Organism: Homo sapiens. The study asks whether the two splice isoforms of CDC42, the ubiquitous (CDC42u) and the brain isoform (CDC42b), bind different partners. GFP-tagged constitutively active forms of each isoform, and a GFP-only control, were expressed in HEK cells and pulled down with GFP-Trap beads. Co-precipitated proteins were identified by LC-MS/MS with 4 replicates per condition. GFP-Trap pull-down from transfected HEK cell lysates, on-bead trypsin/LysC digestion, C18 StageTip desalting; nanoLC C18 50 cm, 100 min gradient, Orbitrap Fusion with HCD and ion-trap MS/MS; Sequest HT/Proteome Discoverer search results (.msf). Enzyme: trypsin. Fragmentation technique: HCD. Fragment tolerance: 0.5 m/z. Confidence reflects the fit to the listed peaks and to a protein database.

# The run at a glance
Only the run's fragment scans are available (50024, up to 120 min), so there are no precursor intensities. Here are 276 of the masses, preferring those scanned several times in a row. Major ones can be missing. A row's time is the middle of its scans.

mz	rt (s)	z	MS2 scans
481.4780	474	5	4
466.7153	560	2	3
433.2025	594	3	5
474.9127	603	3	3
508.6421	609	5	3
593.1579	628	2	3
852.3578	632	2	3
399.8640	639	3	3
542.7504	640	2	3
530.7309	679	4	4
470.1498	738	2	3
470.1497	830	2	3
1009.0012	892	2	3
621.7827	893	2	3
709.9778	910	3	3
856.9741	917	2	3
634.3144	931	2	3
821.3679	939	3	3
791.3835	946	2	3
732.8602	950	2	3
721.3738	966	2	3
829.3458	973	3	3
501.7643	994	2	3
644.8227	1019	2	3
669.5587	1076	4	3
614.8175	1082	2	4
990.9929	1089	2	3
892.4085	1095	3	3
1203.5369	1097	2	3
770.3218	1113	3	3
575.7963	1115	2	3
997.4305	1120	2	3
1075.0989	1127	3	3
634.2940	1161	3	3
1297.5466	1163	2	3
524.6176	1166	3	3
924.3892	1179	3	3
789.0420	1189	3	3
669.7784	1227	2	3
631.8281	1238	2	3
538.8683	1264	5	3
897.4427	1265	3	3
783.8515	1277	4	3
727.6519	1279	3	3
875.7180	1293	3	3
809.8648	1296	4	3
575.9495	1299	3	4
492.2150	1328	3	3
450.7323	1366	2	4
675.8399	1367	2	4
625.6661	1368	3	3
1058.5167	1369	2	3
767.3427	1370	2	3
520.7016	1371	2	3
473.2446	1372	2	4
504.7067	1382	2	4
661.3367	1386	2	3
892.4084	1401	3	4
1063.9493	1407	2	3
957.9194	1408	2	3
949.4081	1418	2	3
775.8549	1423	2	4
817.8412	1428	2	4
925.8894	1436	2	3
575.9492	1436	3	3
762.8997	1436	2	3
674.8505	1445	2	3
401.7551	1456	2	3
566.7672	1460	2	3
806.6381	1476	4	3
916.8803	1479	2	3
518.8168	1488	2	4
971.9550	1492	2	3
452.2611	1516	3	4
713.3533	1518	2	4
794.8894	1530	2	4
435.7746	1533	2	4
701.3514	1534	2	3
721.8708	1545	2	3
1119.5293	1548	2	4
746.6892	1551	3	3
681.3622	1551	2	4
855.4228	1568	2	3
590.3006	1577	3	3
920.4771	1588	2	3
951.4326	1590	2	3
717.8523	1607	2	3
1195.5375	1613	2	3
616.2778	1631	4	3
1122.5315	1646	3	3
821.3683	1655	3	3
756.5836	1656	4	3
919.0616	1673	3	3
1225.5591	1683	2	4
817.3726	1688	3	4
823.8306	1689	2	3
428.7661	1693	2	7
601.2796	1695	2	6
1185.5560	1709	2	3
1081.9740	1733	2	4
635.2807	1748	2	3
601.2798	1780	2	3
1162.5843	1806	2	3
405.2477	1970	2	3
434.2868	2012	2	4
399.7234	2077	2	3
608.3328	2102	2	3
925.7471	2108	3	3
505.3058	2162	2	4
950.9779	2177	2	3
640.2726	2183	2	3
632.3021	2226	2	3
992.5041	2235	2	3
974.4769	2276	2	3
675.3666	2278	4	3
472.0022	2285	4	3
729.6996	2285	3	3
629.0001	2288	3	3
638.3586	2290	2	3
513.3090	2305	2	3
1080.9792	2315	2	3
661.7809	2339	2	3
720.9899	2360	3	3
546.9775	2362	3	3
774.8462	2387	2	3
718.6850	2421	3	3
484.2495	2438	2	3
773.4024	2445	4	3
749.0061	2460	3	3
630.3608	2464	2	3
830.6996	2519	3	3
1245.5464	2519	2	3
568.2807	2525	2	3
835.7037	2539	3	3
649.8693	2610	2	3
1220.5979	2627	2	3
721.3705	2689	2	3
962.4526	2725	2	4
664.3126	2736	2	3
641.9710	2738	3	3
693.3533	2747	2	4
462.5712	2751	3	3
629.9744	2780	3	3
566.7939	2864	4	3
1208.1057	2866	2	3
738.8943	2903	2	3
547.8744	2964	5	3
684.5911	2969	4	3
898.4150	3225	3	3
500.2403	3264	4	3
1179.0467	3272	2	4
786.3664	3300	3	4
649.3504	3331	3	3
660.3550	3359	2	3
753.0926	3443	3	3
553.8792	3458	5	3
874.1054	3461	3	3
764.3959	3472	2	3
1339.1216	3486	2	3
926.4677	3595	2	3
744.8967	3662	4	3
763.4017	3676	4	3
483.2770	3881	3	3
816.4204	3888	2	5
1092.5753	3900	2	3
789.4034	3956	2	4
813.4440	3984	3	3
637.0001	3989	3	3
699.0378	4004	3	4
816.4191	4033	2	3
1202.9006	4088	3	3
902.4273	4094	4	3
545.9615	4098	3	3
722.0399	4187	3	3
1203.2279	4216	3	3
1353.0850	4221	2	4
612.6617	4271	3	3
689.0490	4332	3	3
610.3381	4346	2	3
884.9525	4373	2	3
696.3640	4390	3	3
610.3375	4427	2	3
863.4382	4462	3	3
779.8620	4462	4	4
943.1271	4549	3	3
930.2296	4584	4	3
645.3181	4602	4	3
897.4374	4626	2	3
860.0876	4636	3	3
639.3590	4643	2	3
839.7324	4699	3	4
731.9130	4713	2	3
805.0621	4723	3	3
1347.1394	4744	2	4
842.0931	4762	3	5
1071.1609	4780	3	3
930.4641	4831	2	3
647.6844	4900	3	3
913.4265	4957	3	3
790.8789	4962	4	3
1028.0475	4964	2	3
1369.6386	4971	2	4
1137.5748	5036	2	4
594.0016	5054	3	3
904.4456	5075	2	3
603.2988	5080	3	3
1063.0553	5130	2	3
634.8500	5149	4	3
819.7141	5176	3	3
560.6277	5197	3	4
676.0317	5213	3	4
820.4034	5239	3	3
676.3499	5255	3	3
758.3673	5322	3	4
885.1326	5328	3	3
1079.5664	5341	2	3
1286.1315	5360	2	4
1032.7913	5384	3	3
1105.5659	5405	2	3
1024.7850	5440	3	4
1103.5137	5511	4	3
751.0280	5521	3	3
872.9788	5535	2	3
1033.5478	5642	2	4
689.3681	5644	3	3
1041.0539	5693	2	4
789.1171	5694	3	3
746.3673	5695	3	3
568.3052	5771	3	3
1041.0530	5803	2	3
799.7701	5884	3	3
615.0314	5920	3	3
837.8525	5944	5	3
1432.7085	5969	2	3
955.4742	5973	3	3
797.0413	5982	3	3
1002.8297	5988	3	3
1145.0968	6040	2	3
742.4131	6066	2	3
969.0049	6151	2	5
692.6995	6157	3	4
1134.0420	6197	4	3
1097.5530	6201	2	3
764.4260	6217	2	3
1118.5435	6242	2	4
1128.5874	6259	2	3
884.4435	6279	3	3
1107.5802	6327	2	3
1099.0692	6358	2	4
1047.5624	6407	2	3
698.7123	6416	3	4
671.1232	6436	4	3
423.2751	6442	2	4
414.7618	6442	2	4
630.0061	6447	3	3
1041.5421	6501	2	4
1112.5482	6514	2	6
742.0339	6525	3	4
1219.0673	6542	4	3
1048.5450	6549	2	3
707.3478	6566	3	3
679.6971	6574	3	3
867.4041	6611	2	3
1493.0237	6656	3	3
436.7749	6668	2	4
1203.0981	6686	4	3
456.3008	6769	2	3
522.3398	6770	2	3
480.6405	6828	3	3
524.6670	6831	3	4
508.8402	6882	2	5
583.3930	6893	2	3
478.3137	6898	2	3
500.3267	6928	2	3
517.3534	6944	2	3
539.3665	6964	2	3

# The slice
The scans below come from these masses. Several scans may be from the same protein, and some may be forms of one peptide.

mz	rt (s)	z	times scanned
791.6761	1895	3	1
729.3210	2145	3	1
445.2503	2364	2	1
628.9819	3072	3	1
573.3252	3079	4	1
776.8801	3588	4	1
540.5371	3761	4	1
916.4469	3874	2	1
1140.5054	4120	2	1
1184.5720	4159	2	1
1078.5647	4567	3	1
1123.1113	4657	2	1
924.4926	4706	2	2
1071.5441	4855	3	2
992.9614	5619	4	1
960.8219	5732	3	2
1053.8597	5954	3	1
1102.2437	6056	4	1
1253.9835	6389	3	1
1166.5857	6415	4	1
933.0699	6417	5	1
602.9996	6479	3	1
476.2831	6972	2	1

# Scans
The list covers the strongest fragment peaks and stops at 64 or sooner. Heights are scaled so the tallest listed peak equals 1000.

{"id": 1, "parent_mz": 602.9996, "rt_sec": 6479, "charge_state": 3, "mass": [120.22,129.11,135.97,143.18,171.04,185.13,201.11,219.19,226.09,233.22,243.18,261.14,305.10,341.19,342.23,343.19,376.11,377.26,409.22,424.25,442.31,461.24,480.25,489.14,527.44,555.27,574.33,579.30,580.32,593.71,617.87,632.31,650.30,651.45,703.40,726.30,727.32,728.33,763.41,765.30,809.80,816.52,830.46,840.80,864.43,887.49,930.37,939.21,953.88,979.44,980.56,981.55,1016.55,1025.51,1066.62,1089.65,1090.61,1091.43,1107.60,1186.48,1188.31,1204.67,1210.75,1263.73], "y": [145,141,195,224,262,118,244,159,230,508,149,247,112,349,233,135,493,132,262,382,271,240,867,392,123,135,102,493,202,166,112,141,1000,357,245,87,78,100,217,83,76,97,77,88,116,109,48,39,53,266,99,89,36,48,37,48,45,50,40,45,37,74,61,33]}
Best hit: FLDLIPQDTLAVASFR selected as M+1 99%
Peaks accounted for: 233.22 -> a2 | 243.18 -> b2-H2O | 261.14 -> b2 | 305.10 -> y2-NH3 | 376.11 -> b3 | 377.26 -> b3 M+1 | 409.22 -> y3 | 461.24 -> a4 | 480.25 -> y4 | 489.14 -> b4 | 574.33 -> a5 | 579.30 -> y5 | 580.32 -> y5 M+1 | 632.31 -> y6-H2O | 650.30 -> y6 | 651.45 -> y6 M+1 | 763.41 -> y7 | 816.52 -> b15 2+ | 830.46 -> y15 2+ | 864.43 -> y8 | 979.44 -> y9 | 980.56 -> y9 M+1 | 1025.51 -> b9-H2O | 1107.60 -> y10 | 1204.67 -> y11

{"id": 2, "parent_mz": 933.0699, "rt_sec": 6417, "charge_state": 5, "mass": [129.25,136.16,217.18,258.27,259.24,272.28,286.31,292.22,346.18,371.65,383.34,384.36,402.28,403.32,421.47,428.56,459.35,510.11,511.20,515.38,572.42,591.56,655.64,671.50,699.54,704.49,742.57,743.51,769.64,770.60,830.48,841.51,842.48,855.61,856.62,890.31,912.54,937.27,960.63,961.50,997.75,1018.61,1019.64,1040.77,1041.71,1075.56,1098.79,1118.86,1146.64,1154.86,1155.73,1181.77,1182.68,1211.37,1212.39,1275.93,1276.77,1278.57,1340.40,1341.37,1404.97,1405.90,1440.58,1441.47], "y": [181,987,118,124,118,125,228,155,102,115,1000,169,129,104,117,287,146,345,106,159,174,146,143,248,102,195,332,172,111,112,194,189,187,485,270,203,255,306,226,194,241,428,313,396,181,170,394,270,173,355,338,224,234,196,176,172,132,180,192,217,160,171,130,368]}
Best hit: LAHHLVALYYQSEEQAEEELLDMAVLKDYIAYAHSTIMPR 99%
Peaks accounted for: 136.16 -> immonium Y | 272.28 -> y2 | 403.32 -> y3 | 421.47 -> y7 2+ | 428.56 -> b8 2+ | 459.35 -> b4 | 510.11 -> b9 2+ | 572.42 -> b5 | 591.56 -> b10 2+ | 655.64 -> b11 2+ | 671.50 -> b6 | 704.49 -> y6 | 742.57 -> b7 | 743.51 -> b7 M+1 | 769.64 -> y13 2+ | 841.51 -> y7 | 855.61 -> b8 | 856.62 -> b8 M+1 | 890.31 -> y15 2+ | 912.54 -> y8 | 937.27 -> y24 3+ | 960.63 -> y25 3+ | 1018.61 -> b9 | 1019.64 -> b9 M+1 | 1040.77 -> y18 2+ | 1075.56 -> y9 | 1146.64 -> y10 | 1154.86 -> y20 2+ | 1181.77 -> b10 | 1211.37 -> y21 2+ | 1275.93 -> y22 2+ | 1340.40 -> y23 2+ | 1404.97 -> y24 2+ | 1440.58 -> y25 2+

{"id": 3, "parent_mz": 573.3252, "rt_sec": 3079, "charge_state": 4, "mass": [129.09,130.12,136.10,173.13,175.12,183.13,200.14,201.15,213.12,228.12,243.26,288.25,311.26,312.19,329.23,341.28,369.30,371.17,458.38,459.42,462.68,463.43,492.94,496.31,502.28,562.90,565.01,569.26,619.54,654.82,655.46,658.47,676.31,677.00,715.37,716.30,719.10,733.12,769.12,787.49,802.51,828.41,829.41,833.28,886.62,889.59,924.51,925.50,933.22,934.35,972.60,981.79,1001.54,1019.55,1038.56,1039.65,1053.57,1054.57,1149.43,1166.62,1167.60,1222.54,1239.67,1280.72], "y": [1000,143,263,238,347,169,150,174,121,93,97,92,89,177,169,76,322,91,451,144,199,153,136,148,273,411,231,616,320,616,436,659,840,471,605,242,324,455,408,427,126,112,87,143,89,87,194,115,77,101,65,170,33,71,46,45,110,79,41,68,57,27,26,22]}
Best hit: KAEPSLKEQILEHESLGLLR 99%
Peaks accounted for: 175.12 -> y1 | 183.13 -> b2-NH3 | 200.14 -> b2 | 201.15 -> y3 2+ | 288.25 -> y2 | 311.26 -> b3-H2O | 312.19 -> b3-NH3 | 329.23 -> b3 | 458.38 -> y4 | 459.42 -> y4 M+1 | 496.31 -> b5-NH3 | 502.28 -> b13 3+ | 562.90 -> b10 2+ | 619.54 -> b11 2+ | 654.82 -> y17 3+ | 658.47 -> y6 | 769.12 -> y13 2+ | 787.49 -> y7 | 833.28 -> y14 2+ | 889.59 -> y15 2+ | 924.51 -> y8 | 925.50 -> y8 M+1 | 933.22 -> y16 2+ | 972.60 -> y17-H2O 2+ | 981.79 -> y17 2+ | 1053.57 -> y9 | 1054.57 -> y9 M+1 | 1166.62 -> y10 | 1167.60 -> y10 M+1

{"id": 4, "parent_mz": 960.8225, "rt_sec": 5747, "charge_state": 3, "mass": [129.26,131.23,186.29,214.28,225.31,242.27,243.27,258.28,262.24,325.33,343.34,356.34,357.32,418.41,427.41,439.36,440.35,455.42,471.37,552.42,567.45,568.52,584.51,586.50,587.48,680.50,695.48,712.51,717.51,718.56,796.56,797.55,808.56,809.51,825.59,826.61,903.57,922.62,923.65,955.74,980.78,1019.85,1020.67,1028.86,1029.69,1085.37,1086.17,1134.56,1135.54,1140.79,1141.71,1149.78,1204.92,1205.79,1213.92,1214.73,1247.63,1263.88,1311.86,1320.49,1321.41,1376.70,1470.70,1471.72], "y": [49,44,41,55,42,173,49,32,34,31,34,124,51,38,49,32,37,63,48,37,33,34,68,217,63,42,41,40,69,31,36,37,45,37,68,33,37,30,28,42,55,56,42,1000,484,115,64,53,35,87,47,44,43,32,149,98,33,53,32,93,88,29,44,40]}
Best hit: LQNVEQLPPDEIKELCQSVMPAGVDK 90%
Peaks accounted for: 129.26 -> y1-H2O | 214.28 -> a2 | 225.31 -> b2-NH3 | 242.27 -> b2 | 262.24 -> y2 | 343.34 -> y3-H2O | 356.34 -> b3 | 418.41 -> y4 | 427.41 -> a4 | 455.42 -> b4 | 471.37 -> y5-H2O | 567.45 -> b5-NH3 | 584.51 -> b5 | 586.50 -> y6 | 587.48 -> y6 M+1 | 695.48 -> b6-NH3 | 712.51 -> b6 | 717.51 -> y7 | 718.56 -> y7 M+1 | 797.55 -> a7 | 825.59 -> b7 | 826.61 -> b7 M+1 | 903.57 -> y9 | 922.62 -> b8 | 1028.86 -> y19 2+ | 1085.37 -> y20 2+ | 1213.92 -> y22 2+ | 1320.49 -> y24 2+

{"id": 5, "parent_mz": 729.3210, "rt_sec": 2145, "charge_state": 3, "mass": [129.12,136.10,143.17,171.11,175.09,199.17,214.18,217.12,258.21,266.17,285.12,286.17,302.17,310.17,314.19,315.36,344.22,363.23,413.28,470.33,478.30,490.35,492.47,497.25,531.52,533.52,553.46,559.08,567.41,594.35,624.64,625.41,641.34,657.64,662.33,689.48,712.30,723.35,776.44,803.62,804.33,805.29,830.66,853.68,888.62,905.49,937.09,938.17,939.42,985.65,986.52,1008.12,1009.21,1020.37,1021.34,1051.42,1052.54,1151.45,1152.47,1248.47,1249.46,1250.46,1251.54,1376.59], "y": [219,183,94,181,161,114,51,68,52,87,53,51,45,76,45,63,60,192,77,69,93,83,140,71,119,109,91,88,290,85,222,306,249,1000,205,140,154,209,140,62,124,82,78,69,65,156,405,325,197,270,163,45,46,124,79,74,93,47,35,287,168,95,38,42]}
Best hit: ESPPDFHKPMDTYYDSTR 99%
Peaks accounted for: 136.10 -> immonium Y | 175.09 -> y1 | 217.12 -> b2 | 258.21 -> y2-H2O | 314.19 -> b3 | 363.23 -> y3 | 478.30 -> y4 | 567.41 -> y9-H2O 2+ | 624.64 -> y10 2+ | 641.34 -> y5 or b11 2+ | 657.64 -> y16 3+ | 723.35 -> p-H2O 3+ | 804.33 -> y6 | 805.29 -> y6 M+1 | 888.62 -> y14 2+ | 905.49 -> y7 | 937.09 -> y15 2+ | 985.65 -> y16 2+ | 1020.37 -> y8 | 1021.34 -> y8 M+1 | 1151.45 -> y9 | 1152.47 -> y9 M+1 | 1248.47 -> y10 | 1249.46 -> y10 M+1 | 1376.59 -> y11

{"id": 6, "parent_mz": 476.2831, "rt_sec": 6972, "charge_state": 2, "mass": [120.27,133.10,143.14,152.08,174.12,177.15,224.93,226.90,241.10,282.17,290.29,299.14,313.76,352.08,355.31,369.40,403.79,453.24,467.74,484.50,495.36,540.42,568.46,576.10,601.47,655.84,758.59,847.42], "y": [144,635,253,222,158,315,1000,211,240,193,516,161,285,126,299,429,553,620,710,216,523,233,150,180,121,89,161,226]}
Best hit: unassigned

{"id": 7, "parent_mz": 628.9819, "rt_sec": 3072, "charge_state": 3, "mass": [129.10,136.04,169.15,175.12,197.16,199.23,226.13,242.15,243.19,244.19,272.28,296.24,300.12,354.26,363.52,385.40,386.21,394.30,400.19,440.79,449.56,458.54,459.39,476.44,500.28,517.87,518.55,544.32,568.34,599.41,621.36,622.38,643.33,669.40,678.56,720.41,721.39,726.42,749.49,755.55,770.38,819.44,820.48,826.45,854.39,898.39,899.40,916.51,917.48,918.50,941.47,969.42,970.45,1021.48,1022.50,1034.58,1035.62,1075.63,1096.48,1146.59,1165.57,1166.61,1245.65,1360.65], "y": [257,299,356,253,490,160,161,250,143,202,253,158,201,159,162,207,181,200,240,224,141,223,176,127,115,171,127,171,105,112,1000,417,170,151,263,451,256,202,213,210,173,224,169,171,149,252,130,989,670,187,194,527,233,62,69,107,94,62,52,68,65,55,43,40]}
Best hit: DGPRQDTQAPVVPYWR 99%
Peaks accounted for: 136.04 -> immonium Y | 175.12 -> y1 | 242.15 -> a3 | 440.79 -> b8-H2O 2+ | 449.56 -> b8 2+ | 476.44 -> b9-H2O 2+ | 621.36 -> y4 | 622.38 -> y4 M+1 | 669.40 -> b6 | 720.41 -> y5 | 721.39 -> y5 M+1 | 770.38 -> b7 | 819.44 -> y6 | 898.39 -> b8 | 899.40 -> b8 M+1 | 916.51 -> y7 | 917.48 -> y7 M+1 | 969.42 -> b9 | 970.45 -> b9 M+1 | 1165.57 -> b11 | 1166.61 -> b11 M+1

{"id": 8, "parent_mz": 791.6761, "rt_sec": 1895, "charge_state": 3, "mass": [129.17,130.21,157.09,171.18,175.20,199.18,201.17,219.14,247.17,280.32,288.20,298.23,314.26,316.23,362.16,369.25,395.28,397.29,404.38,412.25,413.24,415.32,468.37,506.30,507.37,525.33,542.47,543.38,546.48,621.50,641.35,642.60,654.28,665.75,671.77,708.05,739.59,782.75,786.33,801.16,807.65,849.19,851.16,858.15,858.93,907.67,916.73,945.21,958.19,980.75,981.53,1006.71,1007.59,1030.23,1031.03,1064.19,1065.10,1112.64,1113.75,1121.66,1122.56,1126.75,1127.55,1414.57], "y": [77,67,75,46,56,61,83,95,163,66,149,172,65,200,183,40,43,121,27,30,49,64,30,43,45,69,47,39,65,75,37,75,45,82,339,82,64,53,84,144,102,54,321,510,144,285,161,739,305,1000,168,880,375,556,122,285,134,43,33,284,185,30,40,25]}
Best hit: MDDPTVNWSNERYEECKEK 90%
Peaks accounted for: 129.17 -> y1-H2O | 219.14 -> a2 | 247.17 -> b2 | 362.16 -> b3 | 404.38 -> y3 | 507.37 -> y4 | 641.35 -> b6-H2O | 671.77 -> y16 3+ | 708.05 -> y11 2+ | 801.16 -> y12 2+ | 858.15 -> y13 2+ | 907.67 -> y14 2+ | 958.19 -> y15 2+ | 1006.71 -> y16 2+ | 1064.19 -> y17 2+ | 1112.64 -> y18-H2O 2+ | 1121.66 -> y18 2+ | 1414.57 -> y11

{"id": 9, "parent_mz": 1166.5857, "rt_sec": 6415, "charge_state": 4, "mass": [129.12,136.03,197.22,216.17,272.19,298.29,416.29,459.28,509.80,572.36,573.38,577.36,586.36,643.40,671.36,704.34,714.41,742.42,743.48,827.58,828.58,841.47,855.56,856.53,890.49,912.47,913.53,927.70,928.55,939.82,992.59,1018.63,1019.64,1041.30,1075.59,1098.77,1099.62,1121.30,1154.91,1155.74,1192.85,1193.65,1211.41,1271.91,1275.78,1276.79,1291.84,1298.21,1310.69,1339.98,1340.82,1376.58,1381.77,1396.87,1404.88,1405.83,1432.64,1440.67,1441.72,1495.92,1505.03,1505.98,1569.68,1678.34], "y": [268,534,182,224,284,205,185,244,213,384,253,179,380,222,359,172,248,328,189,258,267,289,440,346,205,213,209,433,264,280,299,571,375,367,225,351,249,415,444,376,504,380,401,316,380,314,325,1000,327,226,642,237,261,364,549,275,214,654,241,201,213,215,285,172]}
Best hit: LAHHLVALYYQSEEQAEEELLDMAVLKDYIAYAHSTIMPR selected as M+2 95%
Peaks accounted for: 136.03 -> immonium Y | 272.19 -> y2 | 459.28 -> b4 | 509.80 -> b9 2+ | 572.36 -> b5 | 643.40 -> a6 | 671.36 -> b6 | 704.34 -> y6 | 714.41 -> a7 | 742.42 -> b7 | 743.48 -> b7 M+1 | 827.58 -> a8 | 841.47 -> y7 | 855.56 -> b8 | 912.47 -> y8 | 927.70 -> b16 2+ | 939.82 -> y16 2+ | 1018.63 -> b9 | 1019.64 -> b9 M+1 | 1075.59 -> y9 | 1121.30 -> b19 2+ | 1154.91 -> y20 2+ | 1211.41 -> y21 2+ | 1275.78 -> y22 2+ | 1291.84 -> b22 2+ | 1339.98 -> y23 2+ | 1396.87 -> b12 | 1404.88 -> y24 2+ | 1440.67 -> y25 2+

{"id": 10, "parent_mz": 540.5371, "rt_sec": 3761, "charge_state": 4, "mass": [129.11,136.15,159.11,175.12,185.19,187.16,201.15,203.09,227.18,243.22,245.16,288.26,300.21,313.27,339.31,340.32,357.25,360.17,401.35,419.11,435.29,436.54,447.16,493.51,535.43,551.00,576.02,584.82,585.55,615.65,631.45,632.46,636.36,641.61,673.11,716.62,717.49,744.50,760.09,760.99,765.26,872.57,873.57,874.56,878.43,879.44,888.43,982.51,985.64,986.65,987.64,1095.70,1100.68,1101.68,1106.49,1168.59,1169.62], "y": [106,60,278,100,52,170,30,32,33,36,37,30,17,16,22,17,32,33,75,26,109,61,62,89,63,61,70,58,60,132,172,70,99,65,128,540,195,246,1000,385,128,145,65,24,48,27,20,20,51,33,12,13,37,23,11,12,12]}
Best hit: unassigned

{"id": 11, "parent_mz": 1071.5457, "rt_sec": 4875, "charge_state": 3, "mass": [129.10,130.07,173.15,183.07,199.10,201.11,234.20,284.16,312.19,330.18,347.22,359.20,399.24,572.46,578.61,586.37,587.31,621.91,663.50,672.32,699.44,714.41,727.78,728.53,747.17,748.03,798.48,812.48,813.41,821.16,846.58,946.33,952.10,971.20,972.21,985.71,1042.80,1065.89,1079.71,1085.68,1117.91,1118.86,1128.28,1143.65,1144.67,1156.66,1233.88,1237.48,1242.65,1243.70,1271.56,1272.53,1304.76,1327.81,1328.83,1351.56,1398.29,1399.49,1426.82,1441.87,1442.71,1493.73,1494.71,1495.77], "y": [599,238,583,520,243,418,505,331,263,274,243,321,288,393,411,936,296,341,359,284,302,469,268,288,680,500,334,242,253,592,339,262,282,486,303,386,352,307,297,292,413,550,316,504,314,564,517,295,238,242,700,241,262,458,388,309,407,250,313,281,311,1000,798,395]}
Best hit: KLTAGEACAQGLVTEVFPDSTFQKEVWTR selected as M+1 90%
Peaks accounted for: 572.46 -> b12 2+ | 621.91 -> b13 2+ | 672.32 -> b14 2+ or y5-H2O | 727.78 -> b15-H2O 2+ | 813.41 -> y21 3+ | 821.16 -> y13 2+ | 946.33 -> y7 | 985.71 -> y16 2+ | 1143.65 -> b12 | 1144.67 -> b12 M+1 | 1242.65 -> b13 | 1271.56 -> y22 2+ | 1493.73 -> y12 | 1494.71 -> y12 M+1

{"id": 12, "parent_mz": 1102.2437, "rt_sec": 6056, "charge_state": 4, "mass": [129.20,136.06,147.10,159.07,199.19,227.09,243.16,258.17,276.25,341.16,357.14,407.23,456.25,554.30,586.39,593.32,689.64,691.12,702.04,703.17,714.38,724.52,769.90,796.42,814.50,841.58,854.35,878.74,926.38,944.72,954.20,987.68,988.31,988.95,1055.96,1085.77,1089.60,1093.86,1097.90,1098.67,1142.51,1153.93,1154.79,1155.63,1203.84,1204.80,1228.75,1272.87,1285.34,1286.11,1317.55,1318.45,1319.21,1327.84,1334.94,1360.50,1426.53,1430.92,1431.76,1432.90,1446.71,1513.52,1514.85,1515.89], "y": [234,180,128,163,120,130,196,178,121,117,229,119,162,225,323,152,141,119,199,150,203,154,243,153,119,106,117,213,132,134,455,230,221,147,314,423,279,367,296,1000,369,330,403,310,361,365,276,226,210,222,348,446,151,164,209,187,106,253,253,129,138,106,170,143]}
Best hit: NQNVHMESEVYDTPENIVHGSGSQLFDHVAECLGDFMEK 90%
Peaks accounted for: 129.20 -> y1-H2O | 136.06 -> immonium Y | 147.10 -> y1 | 243.16 -> b2 | 258.17 -> y2-H2O | 276.25 -> y2 | 357.14 -> b3 | 407.23 -> y3 | 456.25 -> b4 | 554.30 -> y4 | 593.32 -> b5 | 769.90 -> y21 3+ | 944.72 -> b16 2+ | 954.20 -> y26 3+ | 987.68 -> y27 3+ | 1055.96 -> b28 3+ | 1085.77 -> y20 2+ | 1097.90 -> p-H2O 4+ | 1142.51 -> y10 | 1153.93 -> y21 2+ | 1203.84 -> y22 2+ | 1317.55 -> y24 2+ | 1446.71 -> b12 | 1514.85 -> b27 2+

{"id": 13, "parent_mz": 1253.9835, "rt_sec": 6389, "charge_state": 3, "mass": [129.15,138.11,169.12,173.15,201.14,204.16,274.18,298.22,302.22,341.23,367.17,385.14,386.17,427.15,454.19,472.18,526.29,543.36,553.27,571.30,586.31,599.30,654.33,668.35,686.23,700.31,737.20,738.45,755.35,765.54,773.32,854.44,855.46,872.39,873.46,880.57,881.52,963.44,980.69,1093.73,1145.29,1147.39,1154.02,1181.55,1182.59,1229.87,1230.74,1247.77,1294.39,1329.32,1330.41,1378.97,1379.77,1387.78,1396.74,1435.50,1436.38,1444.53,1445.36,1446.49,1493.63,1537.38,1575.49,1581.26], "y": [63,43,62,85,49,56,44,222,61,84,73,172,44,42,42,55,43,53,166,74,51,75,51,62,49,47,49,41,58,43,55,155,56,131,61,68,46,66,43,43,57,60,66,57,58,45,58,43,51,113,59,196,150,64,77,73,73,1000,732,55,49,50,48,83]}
Best hit: TAEPAESSVPPVTSIGIDNLGLKLEENLQETHSAVL selected as M+1 50%; else none of these 50%
Peaks accounted for: 173.15 -> b2 | 274.18 -> a3 | 526.29 -> y5 | 571.30 -> a6 | 599.30 -> b6 | 668.35 -> b7-H2O | 686.23 -> b7 | 755.35 -> b8-H2O | 773.32 -> b8 | 854.44 -> b9-H2O | 855.46 -> b9-H2O M+1 | 872.39 -> b9 | 873.46 -> b9 M+1 | 1444.53 -> y27 2+ | 1537.38 -> y29 2+ | 1581.26 -> y30 2+

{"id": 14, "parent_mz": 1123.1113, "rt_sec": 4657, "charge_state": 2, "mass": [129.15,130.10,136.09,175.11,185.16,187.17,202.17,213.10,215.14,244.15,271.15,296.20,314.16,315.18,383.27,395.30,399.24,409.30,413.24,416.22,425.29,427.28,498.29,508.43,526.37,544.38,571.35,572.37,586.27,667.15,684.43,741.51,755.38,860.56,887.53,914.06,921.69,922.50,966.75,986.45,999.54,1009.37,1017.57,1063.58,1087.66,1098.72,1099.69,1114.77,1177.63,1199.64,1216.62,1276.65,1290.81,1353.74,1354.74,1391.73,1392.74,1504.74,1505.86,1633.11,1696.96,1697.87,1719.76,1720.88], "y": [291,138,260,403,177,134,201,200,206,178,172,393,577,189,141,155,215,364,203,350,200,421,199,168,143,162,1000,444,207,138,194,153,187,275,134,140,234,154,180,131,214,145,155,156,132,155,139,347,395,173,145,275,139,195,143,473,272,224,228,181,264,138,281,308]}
Best hit: VLTLVSQIDVNNEFEKLQR 99%
Peaks accounted for: 175.11 -> y1 | 185.16 -> a2 | 213.10 -> b2 | 296.20 -> b3-H2O | 314.16 -> b3 | 399.24 -> a4 or y3-NH3 | 409.30 -> b4-H2O | 416.22 -> y3 | 427.28 -> b4 | 498.29 -> a5 | 508.43 -> b5-H2O | 526.37 -> b5 | 544.38 -> y4 | 741.51 -> b7 | 860.56 -> y14 2+ | 966.75 -> y16 2+ | 1063.58 -> y8 | 1177.63 -> y9 | 1276.65 -> y10 | 1391.73 -> y11 | 1392.74 -> y11 M+1 | 1504.74 -> y12 | 1505.86 -> y12 M+1 | 1719.76 -> y14 | 1720.88 -> y14 M+1

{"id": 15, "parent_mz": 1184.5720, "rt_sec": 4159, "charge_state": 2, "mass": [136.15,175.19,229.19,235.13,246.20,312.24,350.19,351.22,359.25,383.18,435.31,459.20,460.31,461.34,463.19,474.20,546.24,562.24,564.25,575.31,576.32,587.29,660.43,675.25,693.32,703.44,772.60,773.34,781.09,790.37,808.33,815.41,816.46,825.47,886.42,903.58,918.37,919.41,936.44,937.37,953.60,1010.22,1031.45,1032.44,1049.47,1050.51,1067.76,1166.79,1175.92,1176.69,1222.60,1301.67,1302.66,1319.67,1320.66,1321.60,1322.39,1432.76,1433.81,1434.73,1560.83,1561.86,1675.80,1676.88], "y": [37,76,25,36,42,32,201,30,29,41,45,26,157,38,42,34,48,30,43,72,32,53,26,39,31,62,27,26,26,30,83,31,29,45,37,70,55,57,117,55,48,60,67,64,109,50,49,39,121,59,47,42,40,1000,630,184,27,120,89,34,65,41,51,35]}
Best hit: YADLTEDQLPSCESLKDTIAR 90%
Peaks accounted for: 175.19 -> y1 | 229.19 -> y2-NH3 | 235.13 -> b2 | 246.20 -> y2 | 350.19 -> b3 | 351.22 -> b3 M+1 | 359.25 -> y3 | 435.31 -> a4 | 460.31 -> y4 | 461.34 -> y4 M+1 | 463.19 -> b4 | 546.24 -> b5-H2O | 564.25 -> b5 | 575.31 -> y5 | 576.32 -> y5 M+1 | 660.43 -> y12 2+ | 675.25 -> b6-H2O | 693.32 -> b6 | 703.44 -> y6 | 781.09 -> y14 2+ | 790.37 -> b7-H2O | 808.33 -> b7 | 816.46 -> y7 | 886.42 -> y8-NH3 | 903.58 -> y8 | 918.37 -> b8-H2O | 919.41 -> b8-NH3 | 936.44 -> b8 | 937.37 -> b8 M+1 | 953.60 -> y17 2+ | 1010.22 -> y18 2+ | 1031.45 -> b9-H2O | 1049.47 -> b9 | 1050.51 -> b9 M+1 | 1067.76 -> y19 2+ | 1175.92 -> p-H2O 2+ | 1222.60 -> y11 | 1301.67 -> y12-H2O | 1319.67 -> y12 | 1320.66 -> y12 M+1 | 1432.76 -> y13 | 1433.81 -> y13 M+1 | 1560.83 -> y14 | 1561.86 -> y14 M+1 | 1675.80 -> y15 | 1676.88 -> y15 M+1

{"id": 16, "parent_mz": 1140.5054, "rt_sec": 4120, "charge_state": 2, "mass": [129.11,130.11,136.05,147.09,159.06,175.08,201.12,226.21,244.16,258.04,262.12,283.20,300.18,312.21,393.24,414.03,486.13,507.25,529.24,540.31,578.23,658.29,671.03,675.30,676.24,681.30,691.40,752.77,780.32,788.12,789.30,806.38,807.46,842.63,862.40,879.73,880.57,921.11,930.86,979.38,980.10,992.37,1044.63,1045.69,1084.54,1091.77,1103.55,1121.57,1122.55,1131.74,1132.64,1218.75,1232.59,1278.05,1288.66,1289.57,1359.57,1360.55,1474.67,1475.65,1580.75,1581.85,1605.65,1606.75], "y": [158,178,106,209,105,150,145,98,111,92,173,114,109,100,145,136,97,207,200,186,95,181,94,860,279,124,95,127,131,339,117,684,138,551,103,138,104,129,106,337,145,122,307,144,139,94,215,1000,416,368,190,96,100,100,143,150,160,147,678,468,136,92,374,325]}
Best hit: (ac)-STSWSDRLQNAADMPANMDK 99%
Peaks accounted for: 129.11 -> y1-H2O | 130.11 -> b1 or y1-NH3 | 147.09 -> y1 | 159.06 -> immonium W | 244.16 -> y2-H2O | 262.12 -> y2 | 300.18 -> b3-H2O | 393.24 -> y3 | 486.13 -> b4-H2O | 507.25 -> y4 | 578.23 -> y5 | 658.29 -> y6-NH3 | 675.30 -> y6 | 676.24 -> y6 M+1 | 788.12 -> y14 2+ | 806.38 -> y7 | 807.46 -> y7 M+1 | 862.40 -> b7 | 992.37 -> y9 | 1103.55 -> b9 | 1131.74 -> p-H2O 2+ | 1288.66 -> b11 | 1359.57 -> b12 | 1360.55 -> b12 M+1 | 1474.67 -> b13 | 1475.65 -> b13 M+1 | 1605.65 -> b14 | 1606.75 -> b14 M+1

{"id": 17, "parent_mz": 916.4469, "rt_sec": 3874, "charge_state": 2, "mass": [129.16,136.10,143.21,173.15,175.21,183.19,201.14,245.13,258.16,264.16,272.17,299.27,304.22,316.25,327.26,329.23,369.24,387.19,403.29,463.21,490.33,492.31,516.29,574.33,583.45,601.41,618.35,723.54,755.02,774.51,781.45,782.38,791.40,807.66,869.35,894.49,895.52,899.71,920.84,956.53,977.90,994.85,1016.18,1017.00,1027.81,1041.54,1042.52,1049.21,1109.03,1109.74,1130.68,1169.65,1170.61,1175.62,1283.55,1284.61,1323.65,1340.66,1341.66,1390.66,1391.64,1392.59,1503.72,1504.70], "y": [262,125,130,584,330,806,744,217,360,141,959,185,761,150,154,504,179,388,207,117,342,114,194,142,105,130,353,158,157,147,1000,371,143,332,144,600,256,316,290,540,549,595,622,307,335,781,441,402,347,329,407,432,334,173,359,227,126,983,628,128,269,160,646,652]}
Best hit: SLQYGNQFIYQSMPR 99%
Peaks accounted for: 136.10 -> immonium Y | 173.15 -> a2 | 175.21 -> y1 | 183.19 -> b2-H2O | 201.14 -> b2 | 272.17 -> y2 | 329.23 -> b3 | 403.29 -> y3 | 490.33 -> y4 | 492.31 -> b4 | 618.35 -> y5 | 781.45 -> y6 | 782.38 -> y6 M+1 | 791.40 -> b7 | 894.49 -> y7 | 895.52 -> y7 M+1 | 1041.54 -> y8 | 1042.52 -> y8 M+1 | 1169.65 -> y9 | 1170.61 -> y9 M+1 | 1283.55 -> y10 | 1284.61 -> y10 M+1 | 1323.65 -> y11-NH3 | 1340.66 -> y11 | 1341.66 -> y11 M+1 | 1503.72 -> y12 | 1504.70 -> y12 M+1

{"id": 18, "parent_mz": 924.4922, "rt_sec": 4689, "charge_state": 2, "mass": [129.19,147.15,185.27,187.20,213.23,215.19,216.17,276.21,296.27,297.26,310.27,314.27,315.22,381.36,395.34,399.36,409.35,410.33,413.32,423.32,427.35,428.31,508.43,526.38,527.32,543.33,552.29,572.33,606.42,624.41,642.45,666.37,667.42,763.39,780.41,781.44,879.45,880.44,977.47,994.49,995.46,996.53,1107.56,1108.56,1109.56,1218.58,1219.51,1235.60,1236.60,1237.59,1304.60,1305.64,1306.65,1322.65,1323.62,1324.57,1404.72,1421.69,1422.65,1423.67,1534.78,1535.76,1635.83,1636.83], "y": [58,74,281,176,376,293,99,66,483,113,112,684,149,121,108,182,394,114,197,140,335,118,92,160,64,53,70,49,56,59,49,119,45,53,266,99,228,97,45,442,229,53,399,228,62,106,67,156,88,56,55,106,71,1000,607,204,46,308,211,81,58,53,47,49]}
Against scan 14, this peptide measures about 397.24 Da lighter. Shared peaks include that scan's b2, b3, b4 and b5. Moved by the same mass: that scan's y4 to 147.15 (y1 here), y8 to 666.37 (y5 here), y9 to 780.41 (y6 here), y10 to 879.45 (y7 here), y11 to 994.49 (y8 here).
Best hit: VLTLVSQIDVNNEFEK 99%
Peaks accounted for: 129.19 -> y1-H2O | 147.15 -> y1 | 185.27 -> a2 | 213.23 -> b2 | 276.21 -> y2 | 296.27 -> b3-H2O | 314.27 -> b3 | 399.36 -> a4 | 409.35 -> b4-H2O | 410.33 -> b4-H2O M+1 | 423.32 -> y3 | 427.35 -> b4 | 428.31 -> b4 M+1 | 508.43 -> b5-H2O | 526.38 -> b5 | 527.32 -> b5 M+1 | 552.29 -> y4 | 666.37 -> y5 | 667.42 -> y5 M+1 | 763.39 -> y6-NH3 | 780.41 -> y6 | 781.44 -> y6 M+1 | 879.45 -> y7 | 880.44 -> y7 M+1 | 977.47 -> y8-NH3 | 994.49 -> y8 | 995.46 -> y8 M+1 | 1107.56 -> y9 | 1108.56 -> y9 M+1 | 1218.58 -> y10-NH3 | 1219.51 -> y10-NH3 M+1 | 1235.60 -> y10 | 1236.60 -> y10 M+1 | 1304.60 -> y11-H2O | 1305.64 -> y11-NH3 | 1306.65 -> y11-NH3 M+1 | 1322.65 -> y11 | 1323.62 -> y11 M+1 | 1404.72 -> y12-NH3 | 1421.69 -> y12 | 1422.65 -> y12 M+1 | 1534.78 -> y13 | 1535.76 -> y13 M+1 | 1635.83 -> y14 | 1636.83 -> y14 M+1

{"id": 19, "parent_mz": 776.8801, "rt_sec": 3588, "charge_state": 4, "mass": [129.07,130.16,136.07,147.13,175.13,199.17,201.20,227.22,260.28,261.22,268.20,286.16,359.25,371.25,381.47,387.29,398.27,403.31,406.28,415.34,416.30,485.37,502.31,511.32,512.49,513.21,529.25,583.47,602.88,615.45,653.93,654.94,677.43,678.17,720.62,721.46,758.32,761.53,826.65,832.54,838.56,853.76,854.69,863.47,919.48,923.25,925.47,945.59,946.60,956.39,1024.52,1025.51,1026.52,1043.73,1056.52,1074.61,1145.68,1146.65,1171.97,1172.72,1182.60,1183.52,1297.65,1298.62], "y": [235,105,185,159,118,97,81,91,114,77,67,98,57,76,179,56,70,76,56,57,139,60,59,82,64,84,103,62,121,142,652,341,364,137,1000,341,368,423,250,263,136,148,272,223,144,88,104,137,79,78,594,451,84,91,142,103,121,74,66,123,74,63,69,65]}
Best hit: FRDEELEHHDIGLDHDAELAPAYAVLK selected as M+1 45%; else FR(cit)DEELEHHDIGLDHDAELAPAYAVLK 5%; else none of these 50%
The 1 Da shift has two readings: isotope or deamidation.
Peaks accounted for (best match): 129.07 -> y1-H2O | 136.07 -> immonium Y | 147.13 -> y1 | 260.28 -> y2 | 286.16 -> b2-H2O | 359.25 -> y3 | 381.47 -> y7 2+ | 615.45 -> b15 3+ | 653.93 -> b16 3+ | 677.43 -> b5 or b17 3+ | 720.62 -> b18 3+ | 758.32 -> b19 3+ | 761.53 -> y7 | 832.54 -> y8 | 853.76 -> b14 2+ | 919.48 -> b7 | 945.59 -> y9 | 946.60 -> y9 M+1 | 1024.52 -> y19 2+ | 1056.52 -> b8 | 1074.61 -> y10 | 1145.68 -> y11 | 1146.65 -> y11 M+1 | 1171.97 -> b20 2+

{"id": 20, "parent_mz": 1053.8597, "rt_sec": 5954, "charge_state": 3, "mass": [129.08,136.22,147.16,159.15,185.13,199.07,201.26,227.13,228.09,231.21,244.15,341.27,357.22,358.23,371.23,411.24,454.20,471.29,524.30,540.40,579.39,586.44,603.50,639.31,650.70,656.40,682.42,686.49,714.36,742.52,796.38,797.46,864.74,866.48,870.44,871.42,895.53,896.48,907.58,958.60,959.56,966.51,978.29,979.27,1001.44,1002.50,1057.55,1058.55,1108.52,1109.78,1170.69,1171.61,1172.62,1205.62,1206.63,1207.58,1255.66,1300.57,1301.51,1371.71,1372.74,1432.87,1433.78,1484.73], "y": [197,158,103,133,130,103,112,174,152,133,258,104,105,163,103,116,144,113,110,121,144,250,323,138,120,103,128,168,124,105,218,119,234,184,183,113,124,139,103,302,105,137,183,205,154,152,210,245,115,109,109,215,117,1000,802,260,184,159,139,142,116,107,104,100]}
Best hit: ALEHQYQMGLEALNENLPEINIDLTYK 99%
Peaks accounted for: 129.08 -> y1-H2O | 136.22 -> immonium Y | 147.16 -> y1 | 185.13 -> b2 | 411.24 -> y3 | 524.30 -> y4 | 579.39 -> b5 | 586.44 -> b10 2+ | 603.50 -> y10 2+ | 639.31 -> y5 | 686.49 -> b12 2+ | 714.36 -> a6 | 864.74 -> b15 2+ | 866.48 -> y7 | 870.44 -> b7 | 871.42 -> b7 M+1 | 978.29 -> b17 2+ | 1001.44 -> b8 | 1058.55 -> b9 | 1108.52 -> y9 | 1171.61 -> b10 | 1172.62 -> b10 M+1 | 1205.62 -> y10 | 1206.63 -> y10 M+1 | 1300.57 -> b11 | 1301.51 -> b11 M+1 | 1371.71 -> b12 | 1372.74 -> b12 M+1 | 1432.87 -> y12 | 1433.78 -> y12 M+1 | 1484.73 -> b13

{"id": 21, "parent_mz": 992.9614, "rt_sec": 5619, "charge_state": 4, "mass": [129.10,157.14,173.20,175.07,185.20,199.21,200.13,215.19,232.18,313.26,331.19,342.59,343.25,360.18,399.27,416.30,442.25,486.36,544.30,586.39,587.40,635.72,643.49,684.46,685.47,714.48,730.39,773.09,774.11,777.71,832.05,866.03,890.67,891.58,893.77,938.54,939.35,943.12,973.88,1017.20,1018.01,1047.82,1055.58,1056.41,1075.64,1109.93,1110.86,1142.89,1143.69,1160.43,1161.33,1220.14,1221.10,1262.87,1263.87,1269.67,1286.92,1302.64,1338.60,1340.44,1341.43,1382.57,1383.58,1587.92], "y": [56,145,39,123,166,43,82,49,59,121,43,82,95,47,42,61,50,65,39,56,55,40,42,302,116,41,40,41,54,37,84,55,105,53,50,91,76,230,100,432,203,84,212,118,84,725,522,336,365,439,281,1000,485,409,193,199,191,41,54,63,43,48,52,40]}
Best hit: LAQCQVYDMRPETDPQSMFGMRDPPMFIPTPVDR 90%
Peaks accounted for: 175.07 -> y1 | 185.20 -> b2 | 313.26 -> b3 | 416.30 -> b4 | 486.36 -> y4 | 544.30 -> b5 | 643.49 -> b6 | 684.46 -> y6 | 685.47 -> y6 M+1 | 774.11 -> y20 3+ | 938.54 -> b16 2+ or y16 2+ | 1017.20 -> y26 3+ | 1047.82 -> y18 2+ or b18 2+ | 1055.58 -> y27 3+ | 1075.64 -> y9 | 1109.93 -> y28 3+ | 1142.89 -> y29 3+ | 1160.43 -> y20 2+ | 1269.67 -> y11

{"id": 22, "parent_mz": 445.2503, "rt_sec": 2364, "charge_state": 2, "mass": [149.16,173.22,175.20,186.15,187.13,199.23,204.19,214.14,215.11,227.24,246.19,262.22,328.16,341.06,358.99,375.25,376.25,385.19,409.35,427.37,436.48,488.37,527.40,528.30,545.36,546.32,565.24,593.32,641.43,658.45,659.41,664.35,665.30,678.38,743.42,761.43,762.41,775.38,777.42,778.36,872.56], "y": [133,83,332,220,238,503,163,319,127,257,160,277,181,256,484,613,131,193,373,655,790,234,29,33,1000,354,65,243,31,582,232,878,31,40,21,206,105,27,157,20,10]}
Best hit: QCLGLLSR 90%
Peaks accounted for: 175.20 -> y1 | 204.19 -> a2 | 214.14 -> b2-H2O | 262.22 -> y2 | 328.16 -> b3-NH3 | 375.25 -> y3 | 376.25 -> y3 M+1 | 385.19 -> b4-NH3 | 436.48 -> p-H2O 2+ | 488.37 -> y4 | 527.40 -> y5-H2O | 528.30 -> y5-NH3 | 545.36 -> y5 | 546.32 -> y5 M+1 | 641.43 -> y6-NH3 | 658.45 -> y6 | 659.41 -> y6 M+1 | 743.42 -> y7-H2O | 761.43 -> y7 | 762.41 -> y7 M+1

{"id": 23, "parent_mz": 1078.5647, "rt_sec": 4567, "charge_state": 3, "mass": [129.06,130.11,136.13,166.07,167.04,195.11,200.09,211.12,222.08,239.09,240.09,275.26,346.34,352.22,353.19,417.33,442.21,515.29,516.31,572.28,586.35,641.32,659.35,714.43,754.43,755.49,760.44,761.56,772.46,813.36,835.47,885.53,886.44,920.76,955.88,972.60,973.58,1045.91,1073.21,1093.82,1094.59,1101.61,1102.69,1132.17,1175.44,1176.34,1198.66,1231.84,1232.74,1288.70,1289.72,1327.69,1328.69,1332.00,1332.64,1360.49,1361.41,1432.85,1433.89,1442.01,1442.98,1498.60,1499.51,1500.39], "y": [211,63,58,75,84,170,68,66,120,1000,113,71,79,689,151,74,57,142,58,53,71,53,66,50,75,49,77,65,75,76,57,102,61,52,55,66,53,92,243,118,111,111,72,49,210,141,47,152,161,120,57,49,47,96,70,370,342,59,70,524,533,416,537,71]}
Best hit: THLYGSLLYYLQIAQRPDEPDTLEAAKK 99%
Peaks accounted for: 129.06 -> y1-H2O | 136.13 -> immonium Y | 211.12 -> a2 | 222.08 -> b2-NH3 | 239.09 -> b2 | 275.26 -> y2 | 346.34 -> y3 | 352.22 -> b3 | 353.19 -> b3 M+1 | 417.33 -> y4 | 515.29 -> b4 | 516.31 -> b4 M+1 | 572.28 -> b5 | 754.43 -> b7-H2O | 760.44 -> y7 | 772.46 -> b7 | 885.53 -> b8 | 886.44 -> b8 M+1 | 972.60 -> y9 | 1093.82 -> y19 2+ | 1101.61 -> y10 | 1102.69 -> y10 M+1 | 1175.44 -> y20 2+ | 1198.66 -> y11-H2O | 1231.84 -> y21 2+ | 1332.00 -> y23 2+ | 1360.49 -> y24 2+ | 1432.85 -> y25-H2O 2+ | 1442.01 -> y25 2+ | 1498.60 -> y26 2+

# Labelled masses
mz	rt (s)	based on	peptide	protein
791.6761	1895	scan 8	MDDPTVNWSNERYEECKEK	GSPT1
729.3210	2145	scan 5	ESPPDFHKPMDTYYDSTR	DYNC2H1
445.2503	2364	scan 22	QCLGLLSR	NUP205
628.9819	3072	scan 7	DGPRQDTQAPVVPYWR	NUP205
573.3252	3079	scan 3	KAEPSLKEQILEHESLGLLR	ATR
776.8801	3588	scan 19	FRDEELEHHDIGLDHDAELAPAYAVLK selected as M+1 (only a guess)	COQ7, if the peptide is right
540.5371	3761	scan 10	not assigned	-
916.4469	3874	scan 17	SLQYGNQFIYQSMPR	ATR
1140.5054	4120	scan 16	(ac)-STSWSDRLQNAADMPANMDK	NT5C2
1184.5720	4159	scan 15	YADLTEDQLPSCESLKDTIAR	PGAM1
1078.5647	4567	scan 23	THLYGSLLYYLQIAQRPDEPDTLEAAKK	NUP205
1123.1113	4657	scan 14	VLTLVSQIDVNNEFEKLQR	NUP205
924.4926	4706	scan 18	VLTLVSQIDVNNEFEK	NUP205
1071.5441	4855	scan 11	KLTAGEACAQGLVTEVFPDSTFQKEVWTR selected as M+1	ECI2
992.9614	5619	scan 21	LAQCQVYDMRPETDPQSMFGMRDPPMFIPTPVDR	NUP205
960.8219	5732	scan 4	LQNVEQLPPDEIKELCQSVMPAGVDK	NUP205
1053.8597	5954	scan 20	ALEHQYQMGLEALNENLPEINIDLTYK	DYNC2H1
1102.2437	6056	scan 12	NQNVHMESEVYDTPENIVHGSGSQLFDHVAECLGDFMEK	HK1
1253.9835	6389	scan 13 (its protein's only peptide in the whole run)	TAEPAESSVPPVTSIGIDNLGLKLEENLQETHSAVL selected as M+1 (uncertain)	SLC35F2, if the peptide is right (rests on one peptide)
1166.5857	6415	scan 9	LAHHLVALYYQSEEQAEEELLDMAVLKDYIAYAHSTIMPR selected as M+2	MCM4
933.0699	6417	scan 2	LAHHLVALYYQSEEQAEEELLDMAVLKDYIAYAHSTIMPR	MCM4
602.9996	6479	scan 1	FLDLIPQDTLAVASFR selected as M+1	ATR
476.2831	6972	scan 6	not assigned	-

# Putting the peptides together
- Scans 1, 3 and 17: 3 peptides of Serine/threonine-protein kinase ATR (ATR, Q13535). These scans cover residues 1632-1647, 1697-1716 and 2075-2089 of its 2644 residues.
- Scans 4, 7, 14, 18, 21, 22 and 23: 7 peptides of Nuclear pore complex protein Nup205 (NUP205, Q92621). These scans cover residues 186-204, 1419-1446, 1582-1615, 1714-1721, 1793-1808 and 1840-1865 of its 2012 residues.
- Scans 5 and 20: 2 peptides of Cytoplasmic dynein 2 heavy chain 1 (DYNC2H1, Q8NCM8). These scans cover residues 756-782 and 2218-2235 of its 4307 residues.